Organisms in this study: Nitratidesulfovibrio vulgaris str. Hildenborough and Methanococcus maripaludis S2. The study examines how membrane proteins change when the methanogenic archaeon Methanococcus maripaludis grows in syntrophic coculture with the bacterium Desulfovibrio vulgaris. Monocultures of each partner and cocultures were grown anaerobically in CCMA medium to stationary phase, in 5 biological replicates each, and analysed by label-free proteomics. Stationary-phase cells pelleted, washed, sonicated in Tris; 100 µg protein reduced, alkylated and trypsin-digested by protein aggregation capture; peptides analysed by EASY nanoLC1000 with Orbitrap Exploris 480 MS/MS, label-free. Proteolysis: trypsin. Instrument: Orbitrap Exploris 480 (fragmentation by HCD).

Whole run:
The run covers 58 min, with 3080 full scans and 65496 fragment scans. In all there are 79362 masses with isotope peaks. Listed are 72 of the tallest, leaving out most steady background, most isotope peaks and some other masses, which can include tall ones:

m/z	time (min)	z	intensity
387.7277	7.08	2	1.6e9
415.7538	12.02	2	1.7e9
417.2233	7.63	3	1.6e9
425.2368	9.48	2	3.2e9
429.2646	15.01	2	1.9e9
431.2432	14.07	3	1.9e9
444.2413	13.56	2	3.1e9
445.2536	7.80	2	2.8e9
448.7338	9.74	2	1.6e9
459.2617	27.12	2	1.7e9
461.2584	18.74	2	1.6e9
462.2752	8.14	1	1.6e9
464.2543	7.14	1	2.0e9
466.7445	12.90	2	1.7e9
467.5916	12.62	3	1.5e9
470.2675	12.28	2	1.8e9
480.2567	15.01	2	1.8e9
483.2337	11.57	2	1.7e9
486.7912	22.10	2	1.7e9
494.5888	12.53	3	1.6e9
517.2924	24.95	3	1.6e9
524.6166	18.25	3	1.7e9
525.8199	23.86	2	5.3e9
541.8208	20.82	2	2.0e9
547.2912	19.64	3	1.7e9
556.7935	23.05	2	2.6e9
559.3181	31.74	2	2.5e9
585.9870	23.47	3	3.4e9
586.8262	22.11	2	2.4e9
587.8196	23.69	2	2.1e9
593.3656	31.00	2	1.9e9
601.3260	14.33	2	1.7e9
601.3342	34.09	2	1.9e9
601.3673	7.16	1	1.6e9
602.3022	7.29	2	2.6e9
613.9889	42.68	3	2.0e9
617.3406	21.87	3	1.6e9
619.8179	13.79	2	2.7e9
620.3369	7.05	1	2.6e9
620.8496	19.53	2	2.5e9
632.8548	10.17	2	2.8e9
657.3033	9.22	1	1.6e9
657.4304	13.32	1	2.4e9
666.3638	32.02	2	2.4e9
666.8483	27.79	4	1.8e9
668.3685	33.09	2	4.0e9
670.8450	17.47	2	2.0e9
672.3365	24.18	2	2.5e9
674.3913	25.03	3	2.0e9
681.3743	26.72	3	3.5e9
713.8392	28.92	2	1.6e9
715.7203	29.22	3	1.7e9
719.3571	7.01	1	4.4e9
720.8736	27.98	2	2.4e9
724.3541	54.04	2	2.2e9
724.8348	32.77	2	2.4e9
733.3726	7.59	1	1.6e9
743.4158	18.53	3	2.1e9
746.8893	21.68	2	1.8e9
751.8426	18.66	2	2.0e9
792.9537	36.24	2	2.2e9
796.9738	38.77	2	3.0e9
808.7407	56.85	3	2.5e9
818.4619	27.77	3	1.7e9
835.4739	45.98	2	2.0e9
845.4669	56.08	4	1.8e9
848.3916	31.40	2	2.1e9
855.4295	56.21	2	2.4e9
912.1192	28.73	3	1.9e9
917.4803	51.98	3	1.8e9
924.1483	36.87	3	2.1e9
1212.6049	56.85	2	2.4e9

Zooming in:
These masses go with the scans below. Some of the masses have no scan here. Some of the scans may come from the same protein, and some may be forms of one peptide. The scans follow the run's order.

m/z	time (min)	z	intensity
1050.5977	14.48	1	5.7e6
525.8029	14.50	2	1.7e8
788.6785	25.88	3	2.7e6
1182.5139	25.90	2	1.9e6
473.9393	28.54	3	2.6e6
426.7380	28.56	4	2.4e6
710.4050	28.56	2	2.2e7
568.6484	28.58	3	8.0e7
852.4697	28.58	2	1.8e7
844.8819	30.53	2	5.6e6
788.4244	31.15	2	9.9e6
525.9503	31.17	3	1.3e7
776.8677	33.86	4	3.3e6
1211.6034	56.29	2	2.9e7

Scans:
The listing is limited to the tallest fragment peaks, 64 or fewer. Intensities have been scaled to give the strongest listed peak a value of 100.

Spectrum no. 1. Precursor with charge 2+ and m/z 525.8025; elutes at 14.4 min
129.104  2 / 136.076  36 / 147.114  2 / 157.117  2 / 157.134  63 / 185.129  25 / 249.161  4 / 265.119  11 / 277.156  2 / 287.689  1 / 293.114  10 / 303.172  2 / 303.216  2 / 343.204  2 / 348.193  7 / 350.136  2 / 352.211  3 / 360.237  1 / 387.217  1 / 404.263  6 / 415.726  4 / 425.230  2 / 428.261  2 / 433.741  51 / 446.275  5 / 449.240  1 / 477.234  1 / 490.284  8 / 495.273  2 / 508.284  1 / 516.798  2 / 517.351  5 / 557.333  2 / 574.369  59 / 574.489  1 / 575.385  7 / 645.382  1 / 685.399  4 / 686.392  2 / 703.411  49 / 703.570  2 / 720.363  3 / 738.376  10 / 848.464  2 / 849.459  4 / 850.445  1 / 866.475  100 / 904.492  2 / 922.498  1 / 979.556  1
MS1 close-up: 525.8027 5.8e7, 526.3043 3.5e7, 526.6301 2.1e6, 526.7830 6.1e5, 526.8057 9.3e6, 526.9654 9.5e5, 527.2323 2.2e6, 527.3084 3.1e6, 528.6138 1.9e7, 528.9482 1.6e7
Fragment annotation: 866.48 is y7; 157.13 is a2; 574.37 is y5; 433.74 is y7++; 703.41 is y6; 136.08 is Y immonium; 185.13 is b2; 265.12 is int. YE-CO; 293.11 is int. YE; 490.28 is y8++; 348.19 is b3; 404.26 is y3; 517.35 is y4; 685.40 is y6-H2O; 249.16 is int. IY-CO; 352.21 is y6++; 686.39 is y6-NH3; 129.10 is y1-H2O; 848.46 is y7-H2O; 343.20 is y6-H2O++; 350.14 is int. YEG; 425.23 is y7-NH3++; 303.22 is y2; 147.11 is y1; 428.26 is int. GLTR; 277.16 is int. IY; 904.49 is b8; 516.80 is parent-H2O++; 979.56 is y8; 477.23 is b4; 449.24 is a4; 287.69 is y5++
Suggested sequence: AIYEGLTRK 99%
Protein: Argininosuccinate synthase (argG, P61527)

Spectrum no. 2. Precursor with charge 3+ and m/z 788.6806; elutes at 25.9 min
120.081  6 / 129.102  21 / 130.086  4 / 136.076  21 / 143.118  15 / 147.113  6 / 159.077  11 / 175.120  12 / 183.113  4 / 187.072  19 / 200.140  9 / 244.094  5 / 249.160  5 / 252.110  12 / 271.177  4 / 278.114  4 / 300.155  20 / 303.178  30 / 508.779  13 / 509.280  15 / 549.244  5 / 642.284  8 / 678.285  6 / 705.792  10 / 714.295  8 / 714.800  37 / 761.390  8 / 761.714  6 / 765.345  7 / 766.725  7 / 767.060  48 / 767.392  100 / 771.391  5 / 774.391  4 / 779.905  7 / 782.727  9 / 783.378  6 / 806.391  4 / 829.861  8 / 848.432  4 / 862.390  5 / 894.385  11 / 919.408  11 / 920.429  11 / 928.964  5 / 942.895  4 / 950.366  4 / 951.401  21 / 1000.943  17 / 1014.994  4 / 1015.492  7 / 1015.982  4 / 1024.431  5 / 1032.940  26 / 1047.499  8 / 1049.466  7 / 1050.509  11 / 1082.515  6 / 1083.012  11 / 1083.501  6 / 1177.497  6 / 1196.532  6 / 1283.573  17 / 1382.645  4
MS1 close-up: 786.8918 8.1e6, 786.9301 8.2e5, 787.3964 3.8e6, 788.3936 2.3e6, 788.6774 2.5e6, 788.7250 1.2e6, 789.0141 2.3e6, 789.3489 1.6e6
Fragment annotation: 303.18 is y2; 1032.94 is y16++; 951.40 is y15++; 136.08 is Y immonium; 300.16 is b3; 187.07 is b2; 1000.94 is y16-CH4SO++; 1283.57 is y10; 175.12 is y1; 159.08 is a2; 920.43 is y7; 894.39 is y14++; 919.41 is y15-CH4SO++; 829.86 is y13++; 642.28 is y10++; 765.35 is y12++; 1049.47 is y8; 1196.53 is y9; 120.08 is F immonium; 678.29 is y5; 1024.43 is y16-NH3++; 862.39 is y14-CH4SO++; 549.24 is y4; 942.90 is y15-NH3++; 1382.65 is y11; 806.39 is y6
Suggested sequence: DAIYNEEM(+15.99)VSFENKEMDQR 99%
Protein: Argininosuccinate synthase (argG, P61527)

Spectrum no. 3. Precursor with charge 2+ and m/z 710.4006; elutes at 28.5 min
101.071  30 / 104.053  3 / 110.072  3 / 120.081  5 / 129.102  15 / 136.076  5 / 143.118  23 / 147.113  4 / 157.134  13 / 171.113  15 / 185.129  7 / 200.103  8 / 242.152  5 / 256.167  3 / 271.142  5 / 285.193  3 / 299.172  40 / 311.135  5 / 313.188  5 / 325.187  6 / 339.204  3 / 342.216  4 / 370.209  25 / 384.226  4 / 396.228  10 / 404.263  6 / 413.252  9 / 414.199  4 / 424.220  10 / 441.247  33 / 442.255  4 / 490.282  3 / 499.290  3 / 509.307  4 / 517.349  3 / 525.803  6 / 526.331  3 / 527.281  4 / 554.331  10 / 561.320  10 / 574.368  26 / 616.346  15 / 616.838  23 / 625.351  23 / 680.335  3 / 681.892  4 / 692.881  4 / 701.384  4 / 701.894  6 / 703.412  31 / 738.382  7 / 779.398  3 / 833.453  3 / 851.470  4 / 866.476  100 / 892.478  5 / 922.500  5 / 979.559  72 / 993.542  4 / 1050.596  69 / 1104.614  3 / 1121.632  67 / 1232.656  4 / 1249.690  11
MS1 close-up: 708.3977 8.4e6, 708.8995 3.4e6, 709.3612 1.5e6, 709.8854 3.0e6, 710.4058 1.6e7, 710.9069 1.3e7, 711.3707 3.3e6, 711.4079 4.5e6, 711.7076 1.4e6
Against scan 1, this peptide measures about 369.20 Da heavier. Shared peaks include scan 1's y1, y3, y4, y5, y6, y7, y8 and y8++. Shifted by that mass: scan 1's b2 to 554.33 (b6 here).
Fragment annotation: 866.48 is y7; 979.56 is y8; 1050.60 is y9; 1121.63 is y10; 299.17 is b3; 441.25 is b5; 703.41 is y6; 101.07 is Q immonium; 574.37 is y5; 370.21 is b4; 616.84 is y11-NH3++; 625.35 is y11++; 143.12 is a2; 171.11 is b2; 616.35 is y11-H2O++; 129.10 is y1-H2O; 157.13 is int. AI-CO; 1249.69 is y11; 424.22 is b5-NH3; 561.32 is y10++; 554.33 is b6; 413.25 is a5; 200.10 is int. QA; 185.13 is int. AI; 701.89 is parent-NH3++; 404.26 is y3; 525.80 is y9++; 313.19 is int. LQA; 136.08 is Y immonium; 271.14 is int. QAA; 242.15 is int. LQ; 1232.66 is y11-NH3; 147.11 is y1; 681.89 is y12++; 342.22 is a4; 384.23 is int. LQAA; 517.35 is y4; 490.28 is y8++; 1104.61 is y10-NH3; 256.17 is int. AAI
Suggested sequence: GLQAAIYEGLTRK 99%
Protein: Argininosuccinate synthase (argG, P61527)

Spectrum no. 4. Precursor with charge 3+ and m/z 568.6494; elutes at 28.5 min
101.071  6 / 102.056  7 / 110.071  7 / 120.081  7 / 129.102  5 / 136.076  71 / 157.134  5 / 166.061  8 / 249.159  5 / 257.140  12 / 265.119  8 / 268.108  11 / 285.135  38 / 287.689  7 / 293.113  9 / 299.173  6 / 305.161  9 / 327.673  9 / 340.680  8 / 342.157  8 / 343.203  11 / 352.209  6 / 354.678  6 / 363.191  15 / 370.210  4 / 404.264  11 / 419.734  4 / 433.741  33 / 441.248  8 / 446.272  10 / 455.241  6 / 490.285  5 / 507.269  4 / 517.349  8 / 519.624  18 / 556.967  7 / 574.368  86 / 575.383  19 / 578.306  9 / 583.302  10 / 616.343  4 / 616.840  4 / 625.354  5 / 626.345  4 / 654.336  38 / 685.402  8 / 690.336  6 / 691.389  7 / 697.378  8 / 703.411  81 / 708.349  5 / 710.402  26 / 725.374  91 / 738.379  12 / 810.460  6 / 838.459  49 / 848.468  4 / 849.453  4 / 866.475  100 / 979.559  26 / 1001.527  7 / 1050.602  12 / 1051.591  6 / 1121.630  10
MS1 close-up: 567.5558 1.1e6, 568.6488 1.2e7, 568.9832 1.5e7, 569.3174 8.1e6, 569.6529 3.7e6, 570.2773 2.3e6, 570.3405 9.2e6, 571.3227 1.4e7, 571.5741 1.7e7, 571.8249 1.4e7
Relative to scan 3, the neutral mass is about 284.14 Da heavier. The two peak together, so the shorter may have broken off the longer in the ion source. Shared peaks include that scan's y5, y6, y7, y8, y8++, y9, y10 and y11++. Moved by the same mass: scan 3's b2 to 455.24 (b4 here), b3 to 583.30 (b5 here), b4 to 654.34 (b6 here), b5 to 725.37 (b7 here), b6 to 838.46 (b8 here).
Fragment annotation: 866.48 is y7; 725.37 is b7; 574.37 is y5; 703.41 is y6; 136.08 is Y immonium; 838.46 is b8; 285.14 is b2; 654.34 is b6; 433.74 is y7++; 710.40 is y13++; 979.56 is y8; 519.62 is y14+++; 363.19 is b7++; 257.14 is a2; 1050.60 is y9; 404.26 is y3; 343.20 is y6-H2O++; 1121.63 is y10; 583.30 is b5; 327.67 is b6++; 293.11 is int. YE; 517.35 is y4; 685.40 is y6-H2O; 342.16 is b3; 697.38 is a7; 265.12 is int. YE-CO; 1001.53 is b9; 120.08 is F immonium; 287.69 is y5++; 110.07 is H immonium; 102.06 is E immonium; 810.46 is a8; 352.21 is y6++; 101.07 is Q immonium; 299.17 is int. GLQ; 354.68 is b7-NH3++; 455.24 is b4; 129.10 is y1-H2O; 490.29 is y8++; 625.35 is y11++; 708.35 is b7-NH3; 370.21 is int. GLQA; 616.84 is y11-NH3++; 616.34 is y11-H2O++; 626.35 is a6; 848.47 is y7-H2O; 419.73 is b8++; 849.45 is y7-NH3
Suggested sequence: FHGLQAAIYEGLTRK 99%
Protein: Argininosuccinate synthase (argG, P61527)

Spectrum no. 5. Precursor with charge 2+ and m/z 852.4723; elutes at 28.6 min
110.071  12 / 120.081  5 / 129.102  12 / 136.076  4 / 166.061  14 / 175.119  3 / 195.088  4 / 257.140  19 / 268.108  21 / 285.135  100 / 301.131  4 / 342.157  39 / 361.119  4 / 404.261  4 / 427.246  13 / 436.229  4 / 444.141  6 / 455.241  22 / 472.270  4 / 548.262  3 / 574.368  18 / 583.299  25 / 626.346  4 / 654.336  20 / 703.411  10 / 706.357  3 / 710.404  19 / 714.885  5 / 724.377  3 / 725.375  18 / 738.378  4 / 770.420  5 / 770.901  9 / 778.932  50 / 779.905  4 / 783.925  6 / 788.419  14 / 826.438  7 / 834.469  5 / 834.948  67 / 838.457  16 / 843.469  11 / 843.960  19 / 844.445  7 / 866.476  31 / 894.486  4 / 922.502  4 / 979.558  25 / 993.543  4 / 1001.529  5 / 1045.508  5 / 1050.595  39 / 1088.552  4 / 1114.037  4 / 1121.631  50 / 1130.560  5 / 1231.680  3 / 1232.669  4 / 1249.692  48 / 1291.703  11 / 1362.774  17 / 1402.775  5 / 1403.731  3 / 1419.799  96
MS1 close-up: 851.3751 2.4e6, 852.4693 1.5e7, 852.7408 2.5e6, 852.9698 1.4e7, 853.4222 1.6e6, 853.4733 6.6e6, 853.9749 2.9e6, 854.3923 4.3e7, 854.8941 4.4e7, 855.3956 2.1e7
Same neutral mass as scan 4, in a different charge state and at about the same time. Recurring here: that scan's y3, y5, y6, y7, y8, y9, y10 and y13++.
Fragment annotation: 285.14 is b2; 1419.80 is y13; 1121.63 is y10; 778.93 is y14++; 1249.69 is y11; 342.16 is b3; 1050.60 is y9; 866.48 is y7; 979.56 is y8; 583.30 is b5; 455.24 is b4; 654.34 is b6; 710.40 is y13++; 257.14 is a2; 843.96 is parent-NH3++; 574.37 is y5; 725.38 is b7; 1362.77 is y12; 838.46 is b8; 427.25 is a4; 110.07 is H immonium; 129.10 is y1-H2O; 703.41 is y6; 770.90 is b14-NH3++; 1130.56 is b10; 1402.78 is y13-NH3; 1001.53 is b9; 120.08 is F immonium; 1232.67 is y11-NH3; 195.09 is int. HG; 404.26 is y3; 136.08 is Y immonium; 436.23 is int. HGLQ; 1231.68 is y11-H2O
Suggested sequence: FHGLQAAIYEGLTRK 99%
Protein: Argininosuccinate synthase (argG, P61527)

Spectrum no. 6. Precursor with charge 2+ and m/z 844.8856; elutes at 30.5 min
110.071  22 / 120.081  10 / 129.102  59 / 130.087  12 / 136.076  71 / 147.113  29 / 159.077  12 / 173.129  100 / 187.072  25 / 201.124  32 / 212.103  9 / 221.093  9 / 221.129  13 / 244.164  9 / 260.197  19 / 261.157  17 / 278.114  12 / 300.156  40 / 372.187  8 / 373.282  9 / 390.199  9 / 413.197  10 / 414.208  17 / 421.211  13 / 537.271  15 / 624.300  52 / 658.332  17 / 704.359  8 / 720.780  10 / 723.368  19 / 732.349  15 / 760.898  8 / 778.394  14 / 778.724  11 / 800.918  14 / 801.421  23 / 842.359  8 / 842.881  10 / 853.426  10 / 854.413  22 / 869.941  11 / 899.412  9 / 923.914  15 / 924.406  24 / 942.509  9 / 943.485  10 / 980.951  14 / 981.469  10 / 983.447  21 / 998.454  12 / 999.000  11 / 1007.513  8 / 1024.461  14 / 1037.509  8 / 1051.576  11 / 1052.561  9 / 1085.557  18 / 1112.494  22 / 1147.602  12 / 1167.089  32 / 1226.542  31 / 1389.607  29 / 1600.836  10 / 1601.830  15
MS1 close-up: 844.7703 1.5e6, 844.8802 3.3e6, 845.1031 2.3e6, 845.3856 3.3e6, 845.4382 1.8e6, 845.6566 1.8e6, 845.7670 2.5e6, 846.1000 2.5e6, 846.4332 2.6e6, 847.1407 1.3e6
Fragment annotation: 136.08 is Y immonium; 129.10 is y1-H2O; 624.30 is y5; 300.16 is b3; 1226.54 is y10; 1389.61 is y11; 147.11 is y1; 187.07 is b2; 854.41 is y7; 1112.49 is y9; 983.45 is y8; 723.37 is y6; 261.16 is y2; 537.27 is y4; 159.08 is a2; 130.09 is y1-NH3; 120.08 is F immonium; 390.20 is y3; 372.19 is y3-H2O
Suggested sequence: DAIYNEEMVSFENK 99%
Protein: Argininosuccinate synthase (argG, P61527)
Apparently also in the isolation window: SIYGVQFHPEVSHTEYGDIILK, 3+, precursor 844.77. Ions: 201.12 is b2; 260.20 is y2; 373.28 is y3; 421.21 is b4; 1051.58 is y9; 1600.84 is y14

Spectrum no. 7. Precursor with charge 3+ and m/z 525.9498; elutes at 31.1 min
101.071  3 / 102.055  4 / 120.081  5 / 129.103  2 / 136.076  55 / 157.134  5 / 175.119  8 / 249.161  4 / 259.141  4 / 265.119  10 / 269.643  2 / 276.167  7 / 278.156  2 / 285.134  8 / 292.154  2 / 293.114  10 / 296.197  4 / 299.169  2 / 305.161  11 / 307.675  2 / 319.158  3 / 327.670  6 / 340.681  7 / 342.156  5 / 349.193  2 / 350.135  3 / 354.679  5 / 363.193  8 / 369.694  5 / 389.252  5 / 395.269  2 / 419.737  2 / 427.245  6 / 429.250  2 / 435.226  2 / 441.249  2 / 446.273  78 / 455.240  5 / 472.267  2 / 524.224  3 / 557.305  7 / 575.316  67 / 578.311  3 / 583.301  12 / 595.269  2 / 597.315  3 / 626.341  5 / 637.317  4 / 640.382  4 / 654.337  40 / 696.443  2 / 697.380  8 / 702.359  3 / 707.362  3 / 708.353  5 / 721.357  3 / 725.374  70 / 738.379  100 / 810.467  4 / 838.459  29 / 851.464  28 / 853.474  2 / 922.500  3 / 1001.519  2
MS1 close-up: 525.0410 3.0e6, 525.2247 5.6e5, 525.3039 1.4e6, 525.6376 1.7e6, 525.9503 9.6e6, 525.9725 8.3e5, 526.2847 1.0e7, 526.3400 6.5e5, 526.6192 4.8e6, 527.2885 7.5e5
Against scan 4, the neutral mass is about 128.10 Da lighter. Recurring here: that scan's b5, b6, b6++, b7, b7++, b8, b8++ and b9. Moved by the same mass: scan 4's y3 to 276.17 (y2 here), y4 to 389.25 (y3 here), y5 to 446.27 (y4 here), y6 to 575.32 (y5 here), y7 to 738.38 (y6 here).
Fragment annotation: 738.38 is y6; 446.27 is y4; 725.37 is b7; 575.32 is y5; 136.08 is Y immonium; 654.34 is b6; 838.46 is b8; 851.46 is y7; 583.30 is b5; 265.12 is int. YE-CO; 293.11 is int. YE; 697.38 is a7; 363.19 is b7++; 285.13 is b2; 175.12 is y1; 557.31 is y5-H2O; 276.17 is y2; 427.25 is a4; 327.67 is b6++; 120.08 is F immonium; 708.35 is b7-NH3; 389.25 is y3; 369.69 is y6++; 455.24 is b4; 342.16 is b3; 626.34 is a6; 354.68 is b7-NH3++; 637.32 is b6-NH3; 810.47 is a8; 259.14 is y2-NH3; 102.06 is E immonium; 707.36 is b7-H2O; 922.50 is y8; 721.36 is y6-NH3; 319.16 is b6-NH3++; 101.07 is Q immonium; 350.14 is int. YEG; 429.25 is y4-NH3; 1001.52 is b9; 419.74 is b8++; 299.17 is int. GLQ; 292.15 is b5++
Suggested sequence: FHGLQAAIYEGLTR 99%
Protein: Argininosuccinate synthase (argG, P61527)

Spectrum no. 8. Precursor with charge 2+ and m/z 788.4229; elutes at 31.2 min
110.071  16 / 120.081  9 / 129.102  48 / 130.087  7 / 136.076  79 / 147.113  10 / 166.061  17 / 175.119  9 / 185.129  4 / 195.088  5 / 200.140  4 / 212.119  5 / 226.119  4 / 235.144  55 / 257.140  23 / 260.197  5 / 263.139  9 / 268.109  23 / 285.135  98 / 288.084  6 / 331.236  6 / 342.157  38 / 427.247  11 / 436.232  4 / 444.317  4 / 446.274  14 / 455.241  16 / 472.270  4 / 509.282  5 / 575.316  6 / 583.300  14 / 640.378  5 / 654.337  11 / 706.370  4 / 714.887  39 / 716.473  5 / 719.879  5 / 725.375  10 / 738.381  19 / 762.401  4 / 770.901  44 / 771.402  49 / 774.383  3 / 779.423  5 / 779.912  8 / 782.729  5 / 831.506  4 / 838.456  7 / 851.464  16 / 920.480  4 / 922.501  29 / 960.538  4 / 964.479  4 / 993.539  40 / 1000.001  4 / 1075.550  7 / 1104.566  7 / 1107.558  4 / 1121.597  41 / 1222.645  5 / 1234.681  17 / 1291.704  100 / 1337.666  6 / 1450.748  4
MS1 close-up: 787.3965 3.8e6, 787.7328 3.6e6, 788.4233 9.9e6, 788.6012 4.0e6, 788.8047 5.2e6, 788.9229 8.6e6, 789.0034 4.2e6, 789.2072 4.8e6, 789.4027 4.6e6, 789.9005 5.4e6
The same neutral mass as scan 7, at another charge and at about the same time. Shared peaks include scan 7's b7, b8, y1, y4, y5, y6, y7 and y8.
Fragment annotation: 1291.70 is y12; 285.14 is b2; 136.08 is Y immonium; 1121.60 is y10; 993.54 is y9; 714.89 is y13++; 342.16 is b3; 922.50 is y8; 257.14 is a2; 738.38 is y6; 1234.68 is y11; 455.24 is b4; 110.07 is H immonium; 851.46 is y7; 446.27 is y4; 583.30 is b5; 427.25 is a4; 654.34 is b6; 725.38 is b7; 120.08 is F immonium; 175.12 is y1; 779.91 is parent-NH3++; 1104.57 is y10-NH3; 838.46 is b8; 575.32 is y5; 195.09 is int. HG; 436.23 is int. HGLQ; 706.37 is y13-NH3++; 185.13 is int. AI
Suggested sequence: FHGLQAAIYEGLTR 99%
Protein: Argininosuccinate synthase (argG, P61527)

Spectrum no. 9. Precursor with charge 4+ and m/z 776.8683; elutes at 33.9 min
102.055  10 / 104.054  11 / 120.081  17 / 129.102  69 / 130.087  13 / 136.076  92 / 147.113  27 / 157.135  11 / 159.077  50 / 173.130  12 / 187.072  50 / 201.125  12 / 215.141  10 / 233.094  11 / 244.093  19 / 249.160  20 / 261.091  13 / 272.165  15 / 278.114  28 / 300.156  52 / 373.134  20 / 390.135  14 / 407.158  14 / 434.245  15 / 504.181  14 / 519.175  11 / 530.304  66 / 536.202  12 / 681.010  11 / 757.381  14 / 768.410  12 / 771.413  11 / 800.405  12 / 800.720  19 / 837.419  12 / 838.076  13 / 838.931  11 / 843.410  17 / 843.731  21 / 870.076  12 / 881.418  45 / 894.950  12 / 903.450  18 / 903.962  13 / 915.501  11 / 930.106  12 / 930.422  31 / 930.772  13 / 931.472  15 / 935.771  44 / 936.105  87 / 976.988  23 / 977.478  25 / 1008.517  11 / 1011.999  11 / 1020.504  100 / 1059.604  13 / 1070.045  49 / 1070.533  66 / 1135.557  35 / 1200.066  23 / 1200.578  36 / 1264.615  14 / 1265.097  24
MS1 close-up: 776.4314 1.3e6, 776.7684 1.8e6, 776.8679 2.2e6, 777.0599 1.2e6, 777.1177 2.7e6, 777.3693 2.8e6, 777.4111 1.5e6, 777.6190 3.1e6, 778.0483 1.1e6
Against scan 6, this peptide measures about 1415.69 Da heavier. Recurring here: scan 6's b2, b3 and y1.
Fragment annotation: 1020.50 is y17++; 136.08 is Y immonium; 936.11 is y23+++ M+1; 129.10 is y1-H2O; 530.30 is y9++; 300.16 is b3; 159.08 is a2; 187.07 is b2; 1070.05 is y18++; 881.42 is y22+++; 935.77 is y23+++; 1200.58 is y20++ M+1; 1135.56 is y19++; 278.11 is int. YN; 147.11 is y1; 976.99 is y16++; 1200.07 is y20++; 373.13 is int. NEE; 244.09 is int. NE; 903.45 is y15++; 120.08 is F immonium; 843.41 is y21+++; 434.25 is y4; 272.17 is a3; 757.38 is y19+++; 390.14 is int. EEM; 407.16 is int. YNE; 504.18 is int. NEEM; 1264.62 is y21++; 130.09 is y1-NH3; 1059.60 is y9; 261.09 is int. EM; 536.20 is int. YNEE; 838.93 is y14++; 104.05 is M immonium; 1012.00 is y17-NH3++; 102.06 is E immonium
Suggested sequence: DAIYNEEMVSFENKEMDQREIVGMVK 99%
Protein: Argininosuccinate synthase (argG, P61527)

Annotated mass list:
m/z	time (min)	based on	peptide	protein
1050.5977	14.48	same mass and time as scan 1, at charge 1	AIYEGLTRK	argG
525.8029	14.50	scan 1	AIYEGLTRK	argG
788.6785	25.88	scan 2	DAIYNEEM(+15.99)VSFENKEMDQR	argG
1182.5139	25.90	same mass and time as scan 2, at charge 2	DAIYNEEM(+15.99)VSFENKEMDQR	argG
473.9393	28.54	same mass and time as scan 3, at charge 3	GLQAAIYEGLTRK	argG
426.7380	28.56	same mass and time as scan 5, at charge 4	FHGLQAAIYEGLTRK	argG
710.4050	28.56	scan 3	GLQAAIYEGLTRK	argG
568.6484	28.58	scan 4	FHGLQAAIYEGLTRK	argG
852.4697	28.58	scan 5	FHGLQAAIYEGLTRK	argG
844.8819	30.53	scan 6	DAIYNEEMVSFENK	argG
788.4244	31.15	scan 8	FHGLQAAIYEGLTR	argG
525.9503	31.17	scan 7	FHGLQAAIYEGLTR	argG
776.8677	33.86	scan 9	DAIYNEEMVSFENKEMDQREIVGMVK	argG
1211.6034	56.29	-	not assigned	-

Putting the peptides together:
- Scans 1, 2, 3, 4, 5, 6, 7, 8 and 9: 7 peptides of Argininosuccinate synthase (argG, P61527). These scans cover residues 357-397 of its 397 residues.